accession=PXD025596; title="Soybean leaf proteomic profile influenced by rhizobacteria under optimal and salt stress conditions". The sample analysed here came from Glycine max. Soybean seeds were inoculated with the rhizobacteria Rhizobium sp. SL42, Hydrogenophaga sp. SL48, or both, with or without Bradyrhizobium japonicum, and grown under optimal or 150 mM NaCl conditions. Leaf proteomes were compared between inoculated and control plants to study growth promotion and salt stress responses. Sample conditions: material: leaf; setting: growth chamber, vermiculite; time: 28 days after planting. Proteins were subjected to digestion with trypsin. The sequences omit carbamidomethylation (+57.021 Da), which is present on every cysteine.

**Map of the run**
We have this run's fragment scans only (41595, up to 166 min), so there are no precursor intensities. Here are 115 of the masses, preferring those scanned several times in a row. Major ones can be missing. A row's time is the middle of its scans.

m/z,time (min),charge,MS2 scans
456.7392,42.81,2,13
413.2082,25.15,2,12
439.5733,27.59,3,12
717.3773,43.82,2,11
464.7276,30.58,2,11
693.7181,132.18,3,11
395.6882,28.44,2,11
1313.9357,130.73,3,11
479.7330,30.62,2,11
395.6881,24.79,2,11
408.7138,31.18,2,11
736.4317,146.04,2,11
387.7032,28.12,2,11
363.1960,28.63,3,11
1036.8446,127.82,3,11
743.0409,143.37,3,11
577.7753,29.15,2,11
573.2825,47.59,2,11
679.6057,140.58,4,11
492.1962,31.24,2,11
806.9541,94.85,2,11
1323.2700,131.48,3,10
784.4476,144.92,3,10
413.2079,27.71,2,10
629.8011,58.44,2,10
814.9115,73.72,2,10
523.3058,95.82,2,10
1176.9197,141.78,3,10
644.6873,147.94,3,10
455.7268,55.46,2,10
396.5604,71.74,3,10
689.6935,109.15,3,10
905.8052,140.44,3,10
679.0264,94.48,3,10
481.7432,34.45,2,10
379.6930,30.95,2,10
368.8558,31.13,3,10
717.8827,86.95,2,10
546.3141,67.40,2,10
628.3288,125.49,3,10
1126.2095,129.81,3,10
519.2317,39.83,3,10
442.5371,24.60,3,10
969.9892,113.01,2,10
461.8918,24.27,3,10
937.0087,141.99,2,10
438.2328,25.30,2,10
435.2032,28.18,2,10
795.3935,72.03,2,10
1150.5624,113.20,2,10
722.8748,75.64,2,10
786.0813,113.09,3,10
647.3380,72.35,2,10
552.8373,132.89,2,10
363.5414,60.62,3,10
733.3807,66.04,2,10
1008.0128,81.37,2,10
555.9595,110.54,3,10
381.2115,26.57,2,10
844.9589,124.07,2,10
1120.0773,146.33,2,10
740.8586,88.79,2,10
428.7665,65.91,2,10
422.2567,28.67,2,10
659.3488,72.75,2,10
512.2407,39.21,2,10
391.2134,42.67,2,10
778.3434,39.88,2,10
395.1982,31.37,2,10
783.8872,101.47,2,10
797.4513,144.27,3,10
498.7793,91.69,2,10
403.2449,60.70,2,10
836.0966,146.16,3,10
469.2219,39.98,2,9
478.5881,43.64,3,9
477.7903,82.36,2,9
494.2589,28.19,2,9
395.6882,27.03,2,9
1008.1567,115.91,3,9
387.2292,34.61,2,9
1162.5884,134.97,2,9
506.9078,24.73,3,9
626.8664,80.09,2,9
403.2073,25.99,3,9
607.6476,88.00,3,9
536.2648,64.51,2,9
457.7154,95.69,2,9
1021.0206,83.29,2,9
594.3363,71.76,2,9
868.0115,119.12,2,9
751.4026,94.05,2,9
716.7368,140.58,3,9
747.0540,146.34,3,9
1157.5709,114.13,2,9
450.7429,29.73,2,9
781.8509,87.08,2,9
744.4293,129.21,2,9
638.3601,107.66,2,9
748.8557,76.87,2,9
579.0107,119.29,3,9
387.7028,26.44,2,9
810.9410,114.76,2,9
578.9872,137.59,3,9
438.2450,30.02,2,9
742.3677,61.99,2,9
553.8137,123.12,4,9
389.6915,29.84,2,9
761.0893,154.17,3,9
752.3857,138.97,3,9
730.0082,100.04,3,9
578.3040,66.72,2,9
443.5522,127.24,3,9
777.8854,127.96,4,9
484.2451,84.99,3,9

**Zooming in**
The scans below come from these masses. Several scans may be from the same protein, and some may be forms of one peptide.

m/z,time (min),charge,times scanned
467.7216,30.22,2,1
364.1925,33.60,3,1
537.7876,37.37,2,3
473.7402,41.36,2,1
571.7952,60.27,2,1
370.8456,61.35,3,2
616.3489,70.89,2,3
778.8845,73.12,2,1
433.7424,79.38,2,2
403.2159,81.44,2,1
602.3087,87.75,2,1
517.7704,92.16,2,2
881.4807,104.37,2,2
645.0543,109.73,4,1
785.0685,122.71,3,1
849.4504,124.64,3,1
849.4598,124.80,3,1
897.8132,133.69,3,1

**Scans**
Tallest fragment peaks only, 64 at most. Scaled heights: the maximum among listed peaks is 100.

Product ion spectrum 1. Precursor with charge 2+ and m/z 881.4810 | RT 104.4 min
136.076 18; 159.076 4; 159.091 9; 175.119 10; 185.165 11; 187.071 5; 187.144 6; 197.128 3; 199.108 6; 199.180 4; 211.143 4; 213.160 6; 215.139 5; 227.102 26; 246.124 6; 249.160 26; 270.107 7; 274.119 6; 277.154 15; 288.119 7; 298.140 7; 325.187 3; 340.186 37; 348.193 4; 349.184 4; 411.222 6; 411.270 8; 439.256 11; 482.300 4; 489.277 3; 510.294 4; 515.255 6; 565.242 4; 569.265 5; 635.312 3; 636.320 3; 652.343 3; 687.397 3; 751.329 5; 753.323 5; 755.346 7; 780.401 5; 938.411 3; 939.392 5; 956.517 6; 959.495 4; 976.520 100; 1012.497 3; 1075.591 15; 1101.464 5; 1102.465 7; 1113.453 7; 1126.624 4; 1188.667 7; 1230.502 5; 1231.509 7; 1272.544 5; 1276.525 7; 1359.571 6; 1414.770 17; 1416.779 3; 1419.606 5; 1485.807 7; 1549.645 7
Annotation:
175.119,y1
489.277,y5
652.343,y6
780.401,y7
976.520,y9
1075.591,y10
1188.667,y11
1414.770,y13
1485.807,y14
277.154,b2
348.193,b3
635.312,y6-NH3
959.495,y9-NH3
249.160,a2
185.165,int LV-CO
197.128,int VP
199.108,int PE-CO
213.160,int LV
227.102,int PE
298.140,int APE
325.187,int PVQ
340.186,int PEL
411.222,int IAPE
439.256,int PELV
136.076,immonium Y
Putative peptide: YIAPELVPVQYGGLSR - 99%

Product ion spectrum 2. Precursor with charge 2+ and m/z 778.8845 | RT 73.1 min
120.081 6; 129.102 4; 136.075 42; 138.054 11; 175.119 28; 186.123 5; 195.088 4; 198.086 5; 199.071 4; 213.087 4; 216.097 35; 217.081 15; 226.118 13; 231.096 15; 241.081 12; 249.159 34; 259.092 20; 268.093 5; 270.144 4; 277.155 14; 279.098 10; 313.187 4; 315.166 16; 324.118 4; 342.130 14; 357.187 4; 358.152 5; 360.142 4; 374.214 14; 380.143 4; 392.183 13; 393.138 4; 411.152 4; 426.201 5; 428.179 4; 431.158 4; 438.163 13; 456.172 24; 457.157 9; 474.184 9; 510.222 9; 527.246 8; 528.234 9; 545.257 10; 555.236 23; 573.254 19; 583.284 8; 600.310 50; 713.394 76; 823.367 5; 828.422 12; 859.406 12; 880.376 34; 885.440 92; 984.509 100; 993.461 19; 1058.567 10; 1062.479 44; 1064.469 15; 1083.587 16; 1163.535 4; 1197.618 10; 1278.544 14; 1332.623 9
Annotation:
175.119,y1
374.214,y3
600.310,y5
713.394,y6
828.422,y7
885.440,y8
984.509,y9
1083.587,y10
1197.618,y11
259.092,b2
360.142,b3
474.184,b4
573.254,b5
357.187,y3-NH3
583.284,y5-NH3
241.081,b2-H2O
342.130,b3-H2O
456.172,b4-H2O
457.157,b4-NH3
555.236,b5-H2O
231.096,a2
545.257,a5
198.086,int TN-H2O
216.097,int TN
313.187,int NVV
315.166,int TNV
426.201,int PEAQ
Putative peptide: EETNVVGDLPEAQR - 99%

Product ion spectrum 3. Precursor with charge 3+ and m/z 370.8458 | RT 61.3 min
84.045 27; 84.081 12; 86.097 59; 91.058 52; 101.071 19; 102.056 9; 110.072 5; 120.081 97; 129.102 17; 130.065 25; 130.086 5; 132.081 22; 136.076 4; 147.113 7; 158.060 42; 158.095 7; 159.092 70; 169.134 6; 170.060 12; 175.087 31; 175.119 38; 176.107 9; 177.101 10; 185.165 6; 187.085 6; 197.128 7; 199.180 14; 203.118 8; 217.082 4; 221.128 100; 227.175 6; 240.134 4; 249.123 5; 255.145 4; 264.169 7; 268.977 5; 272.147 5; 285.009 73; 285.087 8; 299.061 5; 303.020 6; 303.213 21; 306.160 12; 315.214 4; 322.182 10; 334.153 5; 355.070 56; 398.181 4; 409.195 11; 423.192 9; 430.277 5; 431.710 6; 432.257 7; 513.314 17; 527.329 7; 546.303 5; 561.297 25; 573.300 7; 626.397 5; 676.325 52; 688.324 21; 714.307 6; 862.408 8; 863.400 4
Annotation:
175.119,y1
303.213,y2
432.257,y3
561.297,y4
676.325,y5
862.408,y6
431.710,y6 2+
249.123,b2
272.147,y4-H2O 2+
423.192,y6-NH3 2+
221.128,a2
84.045,immonium E-H2O
84.081,immonium K-NH3
102.056,immonium E
120.081,immonium F
159.092,immonium W
Putative peptide: TFWDEEKR - 99%

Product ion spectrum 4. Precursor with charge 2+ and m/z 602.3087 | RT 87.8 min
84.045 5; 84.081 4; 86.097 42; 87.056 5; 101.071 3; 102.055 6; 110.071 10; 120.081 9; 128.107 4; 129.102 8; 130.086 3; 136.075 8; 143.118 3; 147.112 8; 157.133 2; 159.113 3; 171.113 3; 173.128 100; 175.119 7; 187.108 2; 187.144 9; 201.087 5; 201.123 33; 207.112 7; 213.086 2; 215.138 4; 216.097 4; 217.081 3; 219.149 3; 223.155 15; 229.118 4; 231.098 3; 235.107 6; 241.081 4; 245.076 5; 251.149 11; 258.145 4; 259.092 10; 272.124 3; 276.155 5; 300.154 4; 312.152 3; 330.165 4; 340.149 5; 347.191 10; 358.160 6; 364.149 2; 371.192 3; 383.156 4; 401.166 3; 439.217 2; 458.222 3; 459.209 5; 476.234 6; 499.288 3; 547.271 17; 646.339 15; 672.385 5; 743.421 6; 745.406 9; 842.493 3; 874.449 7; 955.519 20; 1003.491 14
Annotation:
147.112,y1
276.155,y2
347.191,y3
476.234,y4
547.271,y5
646.339,y6
745.406,y7
874.449,y8
1003.491,y9
201.123,b2
330.165,b3
459.209,b4
129.102,y1-H2O
130.086,y1-NH3
258.145,y2-H2O
458.222,y4-H2O
312.152,b3-H2O
173.128,a2
143.118,int VA-CO
171.113,int VA
201.087,int AE
229.118,int EV
231.098,int EE-CO
241.081,int EE-H2O
259.092,int EE
272.124,int AEA
300.154,int VAE
340.149,int EEV-H2O
358.160,int EEV
371.192,int VAEA
401.166,int AEAE
84.045,immonium E-H2O
84.081,immonium K-NH3
86.097,immonium L/I
102.055,immonium E
Putative peptide: SIEEVVAEAEK - 99%

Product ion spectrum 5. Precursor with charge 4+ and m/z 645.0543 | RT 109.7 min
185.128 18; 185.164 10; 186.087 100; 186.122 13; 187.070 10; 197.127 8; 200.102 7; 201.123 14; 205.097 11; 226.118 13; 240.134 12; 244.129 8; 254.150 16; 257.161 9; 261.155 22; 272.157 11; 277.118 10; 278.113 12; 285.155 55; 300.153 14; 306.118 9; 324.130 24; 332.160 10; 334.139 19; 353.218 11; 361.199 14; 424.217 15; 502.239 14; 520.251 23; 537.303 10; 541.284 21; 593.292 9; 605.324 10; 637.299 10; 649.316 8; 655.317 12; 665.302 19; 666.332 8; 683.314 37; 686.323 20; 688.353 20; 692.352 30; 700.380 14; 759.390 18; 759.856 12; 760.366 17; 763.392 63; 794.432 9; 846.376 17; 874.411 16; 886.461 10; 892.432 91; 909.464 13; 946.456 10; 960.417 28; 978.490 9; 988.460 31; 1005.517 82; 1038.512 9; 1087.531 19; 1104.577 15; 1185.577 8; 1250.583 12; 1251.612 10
Annotation:
261.155,y2
424.217,y3
537.303,y4
794.432,y6
909.464,y7
1038.512,y8
1185.577,y9
593.292,y9 2+
686.323,y11 2+
759.856,y12 2+
187.070,b2
324.130,b3
520.251,b5
683.314,b6
846.376,b7
960.417,b8
244.129,y2-NH3
649.316,y5-NH3
892.432,y7-NH3
306.118,b3-H2O
502.239,b5-H2O
665.302,b6-H2O
655.317,a6
334.139,int FGE
637.299,int PVYYN
Putative peptide: EGHPVYYNVFGEFEDKELYNK - 99%
Looks chimeric with: LASLADLYVNDAFGTAHR, 3+, precursor 645.33. Ions: b2 185.128, y5 541.284, y6 688.353, y7 759.390, y8 874.411, y9 988.460, y10 1087.531, y11 1250.583

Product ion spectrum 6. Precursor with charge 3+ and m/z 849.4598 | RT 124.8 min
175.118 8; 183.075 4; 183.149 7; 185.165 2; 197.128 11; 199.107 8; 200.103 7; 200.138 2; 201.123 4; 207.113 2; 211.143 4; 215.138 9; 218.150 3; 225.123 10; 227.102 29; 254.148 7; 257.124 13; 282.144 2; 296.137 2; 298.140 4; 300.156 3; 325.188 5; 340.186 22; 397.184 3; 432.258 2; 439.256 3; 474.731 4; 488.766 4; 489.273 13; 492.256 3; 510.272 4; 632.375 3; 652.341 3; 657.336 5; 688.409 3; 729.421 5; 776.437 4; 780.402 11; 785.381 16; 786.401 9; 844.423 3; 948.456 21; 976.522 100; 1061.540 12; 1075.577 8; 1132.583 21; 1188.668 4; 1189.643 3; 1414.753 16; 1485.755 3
Relative to scan 1, this peptide measures about 784.41 Da heavier. Recurring here: that scan's y1, y5, y6, y7, y9, y10, y11 and y13. Shifted by that mass: that scan's b2 to 1061.540 (b9 here), b3 to 1132.583 (b10 here).
Annotation:
175.118,y1
432.258,y4
489.273,y5
652.341,y6
780.402,y7
976.522,y9
488.766,y9 2+
1075.577,y10
1188.668,y11
1414.753,y13
296.137,b3
397.184,b4
510.272,b5
657.336,b6
785.381,b7
948.456,b8
474.731,b8 2+
1061.540,b9
1132.583,b10
492.256,b5-H2O
197.128,int VP
199.107,int PE-CO
201.123,int LS
215.138,int TL
227.102,int PE
298.140,int APE
325.188,int PVQ
340.186,int PEL
439.256,int PELV
Putative peptide: SAHTLFQYIAPELVPVQYGGLSR - 99%

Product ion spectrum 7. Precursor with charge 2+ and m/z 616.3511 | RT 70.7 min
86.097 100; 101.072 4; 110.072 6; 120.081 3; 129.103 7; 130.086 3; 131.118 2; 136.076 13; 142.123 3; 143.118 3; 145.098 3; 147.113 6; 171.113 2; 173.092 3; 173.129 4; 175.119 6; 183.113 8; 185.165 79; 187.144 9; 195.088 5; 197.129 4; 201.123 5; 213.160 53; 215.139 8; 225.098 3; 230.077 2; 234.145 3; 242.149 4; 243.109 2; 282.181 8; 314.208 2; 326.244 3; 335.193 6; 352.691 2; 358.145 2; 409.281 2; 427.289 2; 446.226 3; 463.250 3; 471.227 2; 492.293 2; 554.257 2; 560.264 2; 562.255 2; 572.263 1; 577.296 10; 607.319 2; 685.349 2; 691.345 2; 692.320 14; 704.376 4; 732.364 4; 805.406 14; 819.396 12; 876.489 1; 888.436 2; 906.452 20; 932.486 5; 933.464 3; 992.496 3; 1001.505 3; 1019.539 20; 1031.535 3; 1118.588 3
Annotation:
147.113,y1
234.145,y2
335.193,y3
463.250,y4
577.296,y5
692.320,y6
805.406,y7
906.452,y8
1019.539,y9
213.160,b2
326.244,b3
427.289,b4
129.103,y1-H2O
130.086,y1-NH3
446.226,y4-NH3
560.264,y5-NH3
888.436,y8-H2O
409.281,b4-H2O
185.165,a2
187.144,int LT-CO
197.129,int LT-H2O
215.139,int LT
230.077,int DN
243.109,int NQ
314.208,int VLT
86.097,immonium L/I
101.072,immonium Q
Putative peptide: IVLTIDNQTSK - 99%
Looks chimeric with: VTVISGLSGQDR, 2+, precursor 616.34. Ions: y1 175.119, b2 201.123, y5 562.255, y7 732.364, y8 819.396, y9 932.486

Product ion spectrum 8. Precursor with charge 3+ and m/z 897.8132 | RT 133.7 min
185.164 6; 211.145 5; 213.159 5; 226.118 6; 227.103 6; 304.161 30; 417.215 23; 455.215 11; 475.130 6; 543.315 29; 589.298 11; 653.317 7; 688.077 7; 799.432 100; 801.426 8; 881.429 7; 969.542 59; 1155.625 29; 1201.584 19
Annotation:
304.161,y2
589.298,y5
799.432,y7
969.542,y9
1155.625,y10
543.315,b5
211.145,int PI
227.103,int PE
455.215,int PEEV
653.317,int PISPEE
Putative peptide: KESVVPISPEEVEIWGIPLLGDER - 90%

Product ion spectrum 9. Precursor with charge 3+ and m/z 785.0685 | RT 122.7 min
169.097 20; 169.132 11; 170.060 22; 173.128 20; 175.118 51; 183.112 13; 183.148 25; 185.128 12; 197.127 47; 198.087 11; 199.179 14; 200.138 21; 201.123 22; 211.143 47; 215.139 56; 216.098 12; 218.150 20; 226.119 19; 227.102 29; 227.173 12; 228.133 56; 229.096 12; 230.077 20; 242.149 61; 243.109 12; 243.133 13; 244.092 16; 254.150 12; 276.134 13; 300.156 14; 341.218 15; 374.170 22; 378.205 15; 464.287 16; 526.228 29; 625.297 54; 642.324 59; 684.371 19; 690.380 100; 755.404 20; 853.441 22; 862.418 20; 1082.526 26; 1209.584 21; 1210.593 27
Annotation:
218.150,y2
464.287,y4
690.380,y6
853.441,y7
1082.526,y9
1210.593,y10
642.324,b6
755.404,b7
200.138,y2-H2O
201.123,y2-NH3
526.228,b5-NH3
625.297,b6-NH3
341.218,int QVL
374.170,int PEF
Putative peptide: QATNQVLQLFQDNYPEFVAK - 90%

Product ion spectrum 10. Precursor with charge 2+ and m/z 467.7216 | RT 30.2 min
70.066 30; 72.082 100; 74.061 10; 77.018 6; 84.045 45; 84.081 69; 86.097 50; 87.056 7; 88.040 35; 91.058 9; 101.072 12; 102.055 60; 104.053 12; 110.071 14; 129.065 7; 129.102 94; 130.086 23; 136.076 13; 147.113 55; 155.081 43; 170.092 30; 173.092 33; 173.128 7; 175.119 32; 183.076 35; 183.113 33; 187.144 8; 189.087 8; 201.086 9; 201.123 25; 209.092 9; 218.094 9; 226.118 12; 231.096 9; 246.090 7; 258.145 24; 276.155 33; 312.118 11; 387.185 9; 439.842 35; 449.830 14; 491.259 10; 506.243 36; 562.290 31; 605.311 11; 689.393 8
Annotation:
147.113,y1
276.155,y2
506.243,y4
605.311,y5
201.086,b2
129.102,y1-H2O
130.086,y1-NH3
258.145,y2-H2O
387.185,y3-H2O
183.076,b2-H2O
312.118,b3-H2O
102.055,a1
173.092,a2
72.082,immonium V
74.061,immonium T
84.045,immonium E-H2O
84.081,immonium K-NH3
Putative peptide: EAEVTEEK - 90%

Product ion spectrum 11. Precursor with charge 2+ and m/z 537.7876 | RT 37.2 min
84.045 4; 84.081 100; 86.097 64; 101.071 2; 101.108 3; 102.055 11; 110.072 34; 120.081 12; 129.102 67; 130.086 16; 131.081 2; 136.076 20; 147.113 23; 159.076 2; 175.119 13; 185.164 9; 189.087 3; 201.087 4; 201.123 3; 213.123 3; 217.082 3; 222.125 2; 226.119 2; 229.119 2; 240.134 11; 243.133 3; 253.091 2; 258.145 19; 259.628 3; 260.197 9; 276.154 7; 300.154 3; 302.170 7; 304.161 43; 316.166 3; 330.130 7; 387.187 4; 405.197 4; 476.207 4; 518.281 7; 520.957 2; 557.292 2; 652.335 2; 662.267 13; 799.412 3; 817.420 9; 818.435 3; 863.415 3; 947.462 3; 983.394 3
Annotation:
147.113,y1
276.154,y2
405.197,y3
518.281,y4
817.420,y7
258.145,b2
557.292,b5
799.412,b7
129.102,y1-H2O
130.086,y1-NH3
387.187,y3-H2O
240.134,b2-H2O
101.108,a1
300.154,int AEV
330.130,int EAE
84.045,immonium E-H2O
84.081,immonium K-NH3
86.097,immonium L/I
102.055,immonium E
Putative peptide: KEAEVIEEK - 99%

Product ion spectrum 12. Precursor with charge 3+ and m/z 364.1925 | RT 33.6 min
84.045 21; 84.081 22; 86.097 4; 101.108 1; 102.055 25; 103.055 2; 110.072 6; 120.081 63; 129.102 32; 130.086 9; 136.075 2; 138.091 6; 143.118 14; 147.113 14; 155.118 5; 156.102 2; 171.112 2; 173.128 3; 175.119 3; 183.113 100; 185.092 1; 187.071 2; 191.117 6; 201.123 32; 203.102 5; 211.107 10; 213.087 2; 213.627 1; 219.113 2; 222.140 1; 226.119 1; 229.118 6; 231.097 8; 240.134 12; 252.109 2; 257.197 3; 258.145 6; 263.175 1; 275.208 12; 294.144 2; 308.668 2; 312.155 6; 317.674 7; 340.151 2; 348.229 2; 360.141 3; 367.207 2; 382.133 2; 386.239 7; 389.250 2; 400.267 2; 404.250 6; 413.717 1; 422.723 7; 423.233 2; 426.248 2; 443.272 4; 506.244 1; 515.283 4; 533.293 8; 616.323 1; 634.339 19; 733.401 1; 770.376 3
Annotation:
147.113,y1
275.208,y2
404.250,y3
533.293,y4
634.339,y5
317.674,y5 2+
733.401,y6
367.207,y6 2+
229.118,b2
129.102,y1-H2O
130.086,y1-NH3
257.197,y2-H2O
386.239,y3-H2O
515.283,y4-H2O
258.145,y4-H2O 2+
616.323,y5-H2O
308.668,y5-H2O 2+
422.723,y7-H2O 2+
211.107,b2-H2O
340.151,b3-H2O
102.055,a1
201.123,a2
360.141,int TEE
84.045,immonium E-H2O
84.081,immonium K-NH3
101.108,immonium K
Putative peptide: EVEVTEEKK - 99%

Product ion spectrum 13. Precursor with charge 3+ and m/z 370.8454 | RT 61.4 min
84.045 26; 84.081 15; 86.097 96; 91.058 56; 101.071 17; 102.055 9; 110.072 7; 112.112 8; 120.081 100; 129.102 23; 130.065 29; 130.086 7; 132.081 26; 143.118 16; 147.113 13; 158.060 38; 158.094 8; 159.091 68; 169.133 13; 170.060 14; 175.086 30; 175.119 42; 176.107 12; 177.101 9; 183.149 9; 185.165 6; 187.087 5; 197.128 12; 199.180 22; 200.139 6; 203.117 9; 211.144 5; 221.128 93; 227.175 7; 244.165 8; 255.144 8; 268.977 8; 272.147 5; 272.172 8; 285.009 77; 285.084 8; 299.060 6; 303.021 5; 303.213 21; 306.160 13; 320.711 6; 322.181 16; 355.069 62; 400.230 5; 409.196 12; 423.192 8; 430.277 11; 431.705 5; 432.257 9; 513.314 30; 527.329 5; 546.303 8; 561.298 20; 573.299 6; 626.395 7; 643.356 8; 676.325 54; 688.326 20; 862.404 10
Same precursor as scan 3 and at about the same time. Shared peaks include scan 3's y1, y2, y3, y4, y5, y6 and y6 2+.
Annotation:
175.119,y1
303.213,y2
432.257,y3
561.298,y4
676.325,y5
862.404,y6
431.705,y6 2+
158.094,y1-NH3
272.147,y4-H2O 2+
423.192,y6-NH3 2+
221.128,a2
84.045,immonium E-H2O
84.081,immonium K-NH3
102.055,immonium E
120.081,immonium F
159.091,immonium W
Putative peptide: TFWDEEKR - 99%

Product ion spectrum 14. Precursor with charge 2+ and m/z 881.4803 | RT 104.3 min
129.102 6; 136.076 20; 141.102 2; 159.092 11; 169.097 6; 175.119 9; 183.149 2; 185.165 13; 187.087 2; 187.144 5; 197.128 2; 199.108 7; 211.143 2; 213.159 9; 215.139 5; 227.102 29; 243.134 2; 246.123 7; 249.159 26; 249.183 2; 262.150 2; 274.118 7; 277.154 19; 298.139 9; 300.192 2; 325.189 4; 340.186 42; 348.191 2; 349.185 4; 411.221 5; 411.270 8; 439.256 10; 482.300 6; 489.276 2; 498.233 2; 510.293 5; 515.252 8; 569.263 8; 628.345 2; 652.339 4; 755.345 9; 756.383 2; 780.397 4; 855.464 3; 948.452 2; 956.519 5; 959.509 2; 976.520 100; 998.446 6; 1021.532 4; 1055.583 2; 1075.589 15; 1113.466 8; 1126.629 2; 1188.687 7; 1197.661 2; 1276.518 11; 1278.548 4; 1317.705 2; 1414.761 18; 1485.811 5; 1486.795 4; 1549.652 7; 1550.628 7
Same precursor as scan 1 and at about the same time. Recurring here: scan 1's y1, y5, y6, y7, y9, y10, y13 and y14.
Annotation:
175.119,y1
262.150,y2
489.276,y5
652.339,y6
780.397,y7
976.520,y9
1075.589,y10
1317.705,y12
1414.761,y13
1485.811,y14
277.154,b2
348.191,b3
249.159,a2
141.102,int AP-CO
169.097,int AP
185.165,int LV-CO
197.128,int VP
199.108,int PE-CO
213.159,int LV
215.139,int EL-CO
227.102,int PE
243.134,int EL
298.139,int APE
325.189,int PVQ
340.186,int PEL
411.221,int IAPE
439.256,int PELV
136.076,immonium Y
Putative peptide: YIAPELVPVQYGGLSR - 99%

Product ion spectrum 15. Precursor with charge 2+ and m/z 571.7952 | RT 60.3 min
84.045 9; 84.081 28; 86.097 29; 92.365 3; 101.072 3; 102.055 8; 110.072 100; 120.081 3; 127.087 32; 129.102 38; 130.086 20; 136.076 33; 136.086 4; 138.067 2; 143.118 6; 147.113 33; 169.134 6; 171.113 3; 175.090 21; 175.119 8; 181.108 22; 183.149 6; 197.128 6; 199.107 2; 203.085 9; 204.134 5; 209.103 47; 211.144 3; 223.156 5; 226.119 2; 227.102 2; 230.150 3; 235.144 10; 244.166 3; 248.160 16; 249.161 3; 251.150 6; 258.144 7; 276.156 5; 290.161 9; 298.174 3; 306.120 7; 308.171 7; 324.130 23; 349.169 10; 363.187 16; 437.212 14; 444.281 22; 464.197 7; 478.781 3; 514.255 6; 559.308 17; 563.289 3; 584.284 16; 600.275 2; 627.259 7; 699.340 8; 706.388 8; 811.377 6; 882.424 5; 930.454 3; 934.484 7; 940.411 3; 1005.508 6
Annotation:
147.113,y1
276.156,y2
363.187,y3
559.308,y5
934.484,y8
209.103,b2
308.171,b3
437.212,b4
584.284,b5
129.102,y1-H2O
130.086,y1-NH3
258.144,y2-H2O
290.161,b3-H2O
181.108,a2
563.289,precursor-NH3 2+
143.118,int AV-CO
169.134,int PV-CO
171.113,int AV
197.128,int PV
84.045,immonium E-H2O
84.081,immonium K-NH3
102.055,immonium E
110.072,immonium H
120.081,immonium F
Putative peptide: HAVEFPVSEK - 99%
Looks chimeric with: AMEALYDSDK, 2+, precursor 571.76. Ions: b2 203.085, y3 349.169, y4 464.197, y5 627.259, y7 811.377

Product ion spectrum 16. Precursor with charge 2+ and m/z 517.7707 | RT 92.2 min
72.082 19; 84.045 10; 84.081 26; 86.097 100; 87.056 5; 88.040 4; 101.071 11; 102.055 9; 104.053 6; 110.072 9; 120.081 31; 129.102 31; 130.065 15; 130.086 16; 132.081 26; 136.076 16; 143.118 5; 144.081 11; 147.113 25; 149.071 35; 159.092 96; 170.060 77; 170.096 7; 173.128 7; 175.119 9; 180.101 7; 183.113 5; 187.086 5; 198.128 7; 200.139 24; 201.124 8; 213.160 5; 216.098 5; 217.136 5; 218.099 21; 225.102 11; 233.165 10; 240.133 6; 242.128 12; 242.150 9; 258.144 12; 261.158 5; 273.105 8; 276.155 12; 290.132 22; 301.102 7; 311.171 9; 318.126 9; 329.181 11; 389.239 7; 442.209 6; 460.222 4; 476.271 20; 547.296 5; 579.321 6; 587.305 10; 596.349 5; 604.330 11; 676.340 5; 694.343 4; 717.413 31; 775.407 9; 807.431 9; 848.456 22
Annotation:
147.113,y1
276.155,y2
389.239,y3
476.271,y4
604.330,y5
717.413,y6
848.456,y7
318.126,b2
129.102,y1-H2O
130.086,y1-NH3
258.144,y2-H2O
587.305,y5-NH3
290.132,a2
173.128,int SL-CO
183.113,int SL-H2O
201.124,int SL
216.098,int QS
242.150,int IQ
311.171,int IQS-H2O
329.181,int IQS
460.222,int MIQS
84.045,immonium E-H2O
84.081,immonium K-NH3
86.097,immonium L/I
101.071,immonium Q
102.055,immonium E
104.053,immonium M
159.092,immonium W
Putative peptide: WMIQSLEK - 99%

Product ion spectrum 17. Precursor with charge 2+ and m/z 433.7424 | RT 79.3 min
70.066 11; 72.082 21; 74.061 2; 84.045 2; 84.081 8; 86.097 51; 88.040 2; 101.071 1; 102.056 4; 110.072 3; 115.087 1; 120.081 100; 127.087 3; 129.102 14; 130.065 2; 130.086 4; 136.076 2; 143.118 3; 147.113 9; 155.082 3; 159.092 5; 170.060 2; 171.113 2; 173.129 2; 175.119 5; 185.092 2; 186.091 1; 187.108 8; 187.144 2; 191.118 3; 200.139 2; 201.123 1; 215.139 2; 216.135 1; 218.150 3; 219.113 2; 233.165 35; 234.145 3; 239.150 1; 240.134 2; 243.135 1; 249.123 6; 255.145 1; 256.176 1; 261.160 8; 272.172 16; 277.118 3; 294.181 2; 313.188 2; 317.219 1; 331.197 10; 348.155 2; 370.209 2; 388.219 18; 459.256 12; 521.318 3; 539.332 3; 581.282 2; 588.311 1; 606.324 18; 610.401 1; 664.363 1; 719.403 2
Annotation:
147.113,y1
234.145,y2
331.197,y3
388.219,y4
459.256,y5
606.324,y6
719.403,y7
261.160,b2
129.102,y1-H2O
130.086,y1-NH3
216.135,y2-H2O
313.188,y3-H2O
370.209,y4-H2O
588.311,y6-H2O
233.165,a2
127.087,int GP-CO
155.082,int GP
185.092,int PS
191.118,int FA-CO
219.113,int FA
70.066,immonium P
84.081,immonium K-NH3
86.097,immonium L/I
120.081,immonium F
Putative peptide: FLFAGPSK - 99%

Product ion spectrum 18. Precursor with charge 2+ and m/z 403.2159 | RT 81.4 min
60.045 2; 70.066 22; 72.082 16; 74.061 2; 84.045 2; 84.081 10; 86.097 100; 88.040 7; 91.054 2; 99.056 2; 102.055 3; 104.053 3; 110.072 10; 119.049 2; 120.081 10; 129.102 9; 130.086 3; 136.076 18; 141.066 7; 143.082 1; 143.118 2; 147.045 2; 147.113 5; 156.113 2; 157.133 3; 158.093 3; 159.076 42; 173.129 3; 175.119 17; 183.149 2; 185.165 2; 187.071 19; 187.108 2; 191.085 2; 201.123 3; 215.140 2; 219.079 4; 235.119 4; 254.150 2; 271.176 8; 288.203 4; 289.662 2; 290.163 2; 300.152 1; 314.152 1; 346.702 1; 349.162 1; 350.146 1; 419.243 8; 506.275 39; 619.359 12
Annotation:
175.119,y1
288.203,y2
419.243,y3
506.275,y4
619.359,y5
187.071,b2
300.152,b3
158.093,y1-NH3
271.176,y2-NH3
88.040,a1
159.076,a2
173.129,int LS-CO
191.085,int SM-CO
201.123,int LS
219.079,int SM
60.045,immonium S
86.097,immonium L/I
104.053,immonium M
Putative peptide: DALSMLR - 98%

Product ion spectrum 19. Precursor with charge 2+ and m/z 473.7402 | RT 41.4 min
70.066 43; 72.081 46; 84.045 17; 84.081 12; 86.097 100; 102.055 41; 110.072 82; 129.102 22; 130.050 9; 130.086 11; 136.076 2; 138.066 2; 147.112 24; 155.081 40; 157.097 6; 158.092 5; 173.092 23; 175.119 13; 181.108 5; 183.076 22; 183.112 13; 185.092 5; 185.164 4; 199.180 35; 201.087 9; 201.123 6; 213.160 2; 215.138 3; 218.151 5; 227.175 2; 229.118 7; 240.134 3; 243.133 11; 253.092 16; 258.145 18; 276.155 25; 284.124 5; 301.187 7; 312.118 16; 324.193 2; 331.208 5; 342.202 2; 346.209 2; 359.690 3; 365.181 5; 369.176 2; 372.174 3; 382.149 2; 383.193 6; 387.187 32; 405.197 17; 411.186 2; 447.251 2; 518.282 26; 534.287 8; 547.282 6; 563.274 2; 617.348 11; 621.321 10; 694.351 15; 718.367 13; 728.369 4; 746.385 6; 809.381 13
Against scan 11, this peptide measures about 128.09 Da lighter. The peaks in common include scan 11's y1, y2, y3 and y4.
Annotation:
147.112,y1
276.155,y2
405.197,y3
518.282,y4
617.348,y5
746.385,y6
201.087,b2
129.102,y1-H2O
130.086,y1-NH3
258.145,y2-H2O
387.187,y3-H2O
183.076,b2-H2O
312.118,b3-H2O
411.186,b4-H2O
102.055,a1
173.092,a2
185.164,int VI-CO
201.123,int EV-CO
213.160,int VI
215.138,int IE-CO
229.118,int EV
243.133,int IE
324.193,int EVI-H2O
342.202,int EVI
372.174,int IEE
72.081,immonium V
84.045,immonium E-H2O
84.081,immonium K-NH3
86.097,immonium L/I
Putative peptide: EAEVIEEK - 98%

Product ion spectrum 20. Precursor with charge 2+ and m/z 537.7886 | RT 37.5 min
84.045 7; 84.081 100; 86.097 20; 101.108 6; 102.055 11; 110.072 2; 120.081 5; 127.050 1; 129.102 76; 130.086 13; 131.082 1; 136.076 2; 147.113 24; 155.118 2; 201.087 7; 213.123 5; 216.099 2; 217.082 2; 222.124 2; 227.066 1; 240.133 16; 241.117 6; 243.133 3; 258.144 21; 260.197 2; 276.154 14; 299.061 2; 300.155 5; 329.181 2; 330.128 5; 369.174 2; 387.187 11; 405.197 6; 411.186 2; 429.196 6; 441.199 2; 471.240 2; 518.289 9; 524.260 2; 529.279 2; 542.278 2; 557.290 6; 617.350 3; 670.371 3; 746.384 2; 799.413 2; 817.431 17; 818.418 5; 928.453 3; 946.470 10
The same precursor as scan 11 and at about the same time. Recurring here: scan 11's b2, b5, b7, y1, y2, y3, y4 and y7.
Annotation:
147.113,y1
276.154,y2
405.197,y3
518.289,y4
617.350,y5
746.384,y6
817.431,y7
946.470,y8
258.144,b2
329.181,b3
557.290,b5
670.371,b6
799.413,b7
928.453,b8
129.102,y1-H2O
130.086,y1-NH3
387.187,y3-H2O
240.133,b2-H2O
241.117,b2-NH3
441.199,b4-NH3
101.108,a1
529.279,precursor-NH3 2+
201.087,int EA
243.133,int IE
300.155,int AEV
330.128,int EAE
429.196,int EAEV
471.240,int EVIE
84.045,immonium E-H2O
84.081,immonium K-NH3
86.097,immonium L/I
102.055,immonium E
Putative peptide: KEAEVIEEK - 99%

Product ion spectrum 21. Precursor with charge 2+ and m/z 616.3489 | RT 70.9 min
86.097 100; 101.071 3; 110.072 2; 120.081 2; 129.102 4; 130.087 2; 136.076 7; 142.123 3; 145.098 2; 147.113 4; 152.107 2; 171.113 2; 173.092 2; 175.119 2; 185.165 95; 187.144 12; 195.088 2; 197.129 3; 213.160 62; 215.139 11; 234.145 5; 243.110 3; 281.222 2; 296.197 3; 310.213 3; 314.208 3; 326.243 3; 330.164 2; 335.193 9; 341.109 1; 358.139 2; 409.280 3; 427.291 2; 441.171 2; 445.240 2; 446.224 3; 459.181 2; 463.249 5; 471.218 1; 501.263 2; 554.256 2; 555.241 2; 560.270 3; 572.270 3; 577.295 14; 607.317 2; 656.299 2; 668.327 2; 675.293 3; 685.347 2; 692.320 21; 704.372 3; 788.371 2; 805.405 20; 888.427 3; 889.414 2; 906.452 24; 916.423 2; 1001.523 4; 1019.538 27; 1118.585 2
Same precursor as scan 7 and at about the same time. Shared peaks include scan 7's y2, y3, y4, y5, y6, y7, y8 and y9.
Annotation:
147.113,y1
234.145,y2
335.193,y3
463.249,y4
577.295,y5
692.320,y6
805.405,y7
906.452,y8
1019.538,y9
213.160,b2
326.243,b3
427.291,b4
129.102,y1-H2O
130.087,y1-NH3
445.240,y4-H2O
446.224,y4-NH3
560.270,y5-NH3
675.293,y6-NH3
788.371,y7-NH3
1001.523,y9-H2O
501.263,y9-H2O 2+
409.280,b4-H2O
185.165,a2
187.144,int LT-CO
197.129,int LT-H2O
215.139,int LT
243.110,int NQ
296.197,int VLT-H2O
314.208,int VLT
330.164,int TID
459.181,int DNQT
471.218,int IDNQ
86.097,immonium L/I
101.071,immonium Q
Putative peptide: IVLTIDNQTSK - 99%

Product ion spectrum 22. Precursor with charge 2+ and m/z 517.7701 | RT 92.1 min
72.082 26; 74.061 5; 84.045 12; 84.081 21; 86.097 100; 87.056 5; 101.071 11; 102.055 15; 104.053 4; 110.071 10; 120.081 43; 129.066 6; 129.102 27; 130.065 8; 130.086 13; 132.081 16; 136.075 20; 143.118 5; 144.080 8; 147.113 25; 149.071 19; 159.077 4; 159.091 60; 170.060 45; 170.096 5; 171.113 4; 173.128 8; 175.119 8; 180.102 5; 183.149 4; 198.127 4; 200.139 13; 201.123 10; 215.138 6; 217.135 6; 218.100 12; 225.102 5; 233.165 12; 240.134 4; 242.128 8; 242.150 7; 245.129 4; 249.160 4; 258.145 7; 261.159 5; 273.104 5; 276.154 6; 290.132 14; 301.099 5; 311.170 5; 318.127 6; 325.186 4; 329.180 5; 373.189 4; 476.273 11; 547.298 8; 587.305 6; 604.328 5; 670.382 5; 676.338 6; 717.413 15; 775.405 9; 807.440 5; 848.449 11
The same precursor as scan 16 and at about the same time. Shared peaks include scan 16's b2, y1, y2, y4, y5, y6 and y7.
Annotation:
147.113,y1
276.154,y2
476.273,y4
604.328,y5
717.413,y6
848.449,y7
318.127,b2
129.102,y1-H2O
130.086,y1-NH3
258.145,y2-H2O
587.305,y5-NH3
290.132,a2
311.170,int IQS-H2O
329.180,int IQS
373.189,int MIQ
84.045,immonium E-H2O
84.081,immonium K-NH3
86.097,immonium L/I
101.071,immonium Q
102.055,immonium E
104.053,immonium M
159.091,immonium W
Putative peptide: WMIQSLEK - 99%

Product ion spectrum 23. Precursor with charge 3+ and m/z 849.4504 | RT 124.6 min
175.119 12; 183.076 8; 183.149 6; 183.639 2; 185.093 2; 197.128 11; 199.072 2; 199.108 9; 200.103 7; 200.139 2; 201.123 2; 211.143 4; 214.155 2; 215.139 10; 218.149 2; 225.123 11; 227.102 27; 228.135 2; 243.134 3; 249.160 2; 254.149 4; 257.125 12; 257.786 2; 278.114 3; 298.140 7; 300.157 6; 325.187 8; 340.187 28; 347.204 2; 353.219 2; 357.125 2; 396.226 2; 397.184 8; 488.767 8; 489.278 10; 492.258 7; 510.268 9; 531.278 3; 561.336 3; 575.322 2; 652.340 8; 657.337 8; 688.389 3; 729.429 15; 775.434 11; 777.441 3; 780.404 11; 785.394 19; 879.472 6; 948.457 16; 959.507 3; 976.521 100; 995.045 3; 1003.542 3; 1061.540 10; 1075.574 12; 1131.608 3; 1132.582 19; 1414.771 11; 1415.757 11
Same precursor as scan 6 and at about the same time. The peaks in common include that scan's b10, y1, y5, y6, y7, y9, y9 2+ and y13.
Annotation:
175.119,y1
489.278,y5
652.340,y6
780.404,y7
879.472,y8
976.521,y9
488.767,y9 2+
1414.771,y13
397.184,b4
510.268,b5
657.337,b6
785.394,b7
948.457,b8
1061.540,b9
531.278,b9 2+
1132.582,b10
492.258,b5-H2O
197.128,int VP
199.108,int PE-CO
200.139,int VQ-CO
201.123,int LS
215.139,int TL
225.123,int EL-H2O
227.102,int PE
228.135,int VQ
243.134,int EL
278.114,int YGG
298.140,int APE
325.187,int PVQ
340.187,int PEL
Putative peptide: SAHTLFQYIAPELVPVQYGGLSR - 99%

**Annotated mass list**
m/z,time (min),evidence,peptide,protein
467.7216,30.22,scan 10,EAEVTEEK,CRAL-TRIO domain-containing protein (I1KWA0)
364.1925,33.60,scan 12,EVEVTEEKK,CRAL-TRIO domain-containing protein (I1KWA0)
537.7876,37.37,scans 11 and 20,KEAEVIEEK,CRAL-TRIO domain-containing protein (I1KWA0)
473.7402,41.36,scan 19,EAEVIEEK,CRAL-TRIO domain-containing protein (I1KWA0)
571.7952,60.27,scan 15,HAVEFPVSEK,CRAL-TRIO domain-containing protein (I1KWA0)
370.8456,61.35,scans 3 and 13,TFWDEEKR,CRAL-TRIO domain-containing protein (I1KWA0)
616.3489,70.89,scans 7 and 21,IVLTIDNQTSK,CRAL-TRIO domain-containing protein (I1KWA0)
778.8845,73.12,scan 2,EETNVVGDLPEAQR,CRAL-TRIO domain-containing protein (I1KWA0)
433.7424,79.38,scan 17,FLFAGPSK,CRAL-TRIO domain-containing protein (I1KWA0)
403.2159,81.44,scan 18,DALSMLR,CRAL-TRIO domain-containing protein (I1KWA0)
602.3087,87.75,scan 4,SIEEVVAEAEK,CRAL-TRIO domain-containing protein (I1KWA0)
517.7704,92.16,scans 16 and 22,WMIQSLEK,CRAL-TRIO domain-containing protein (I1KWA0)
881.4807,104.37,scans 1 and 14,YIAPELVPVQYGGLSR,CRAL-TRIO domain-containing protein (I1KWA0)
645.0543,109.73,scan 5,EGHPVYYNVFGEFEDKELYNK,CRAL-TRIO domain-containing protein (I1KWA0)
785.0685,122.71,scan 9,QATNQVLQLFQDNYPEFVAK,CRAL-TRIO domain-containing protein (I1KWA0)
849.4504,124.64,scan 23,SAHTLFQYIAPELVPVQYGGLSR,CRAL-TRIO domain-containing protein (I1KWA0)
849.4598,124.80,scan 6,SAHTLFQYIAPELVPVQYGGLSR,CRAL-TRIO domain-containing protein (I1KWA0)
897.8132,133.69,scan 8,KESVVPISPEEVEIWGIPLLGDER,CRAL-TRIO domain-containing protein (I1KWA0)

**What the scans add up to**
- Scans 1, 2, 3, 4, 5, 6, 7, 8, 9, 10, 11, 12, 13, 14, 15, 16, 17, 18, 19, 20, 21, 22 and 23: 17 peptides of CRAL-TRIO domain-containing protein (LOC100806382, I1KWA0). These scans cover residues 39-49, 102-115, 164-180, 208-216, 226-249, 267-273, 308-336, 342-349, 383-402, 431-461, 484-493 and 551-561 of its 576 residues.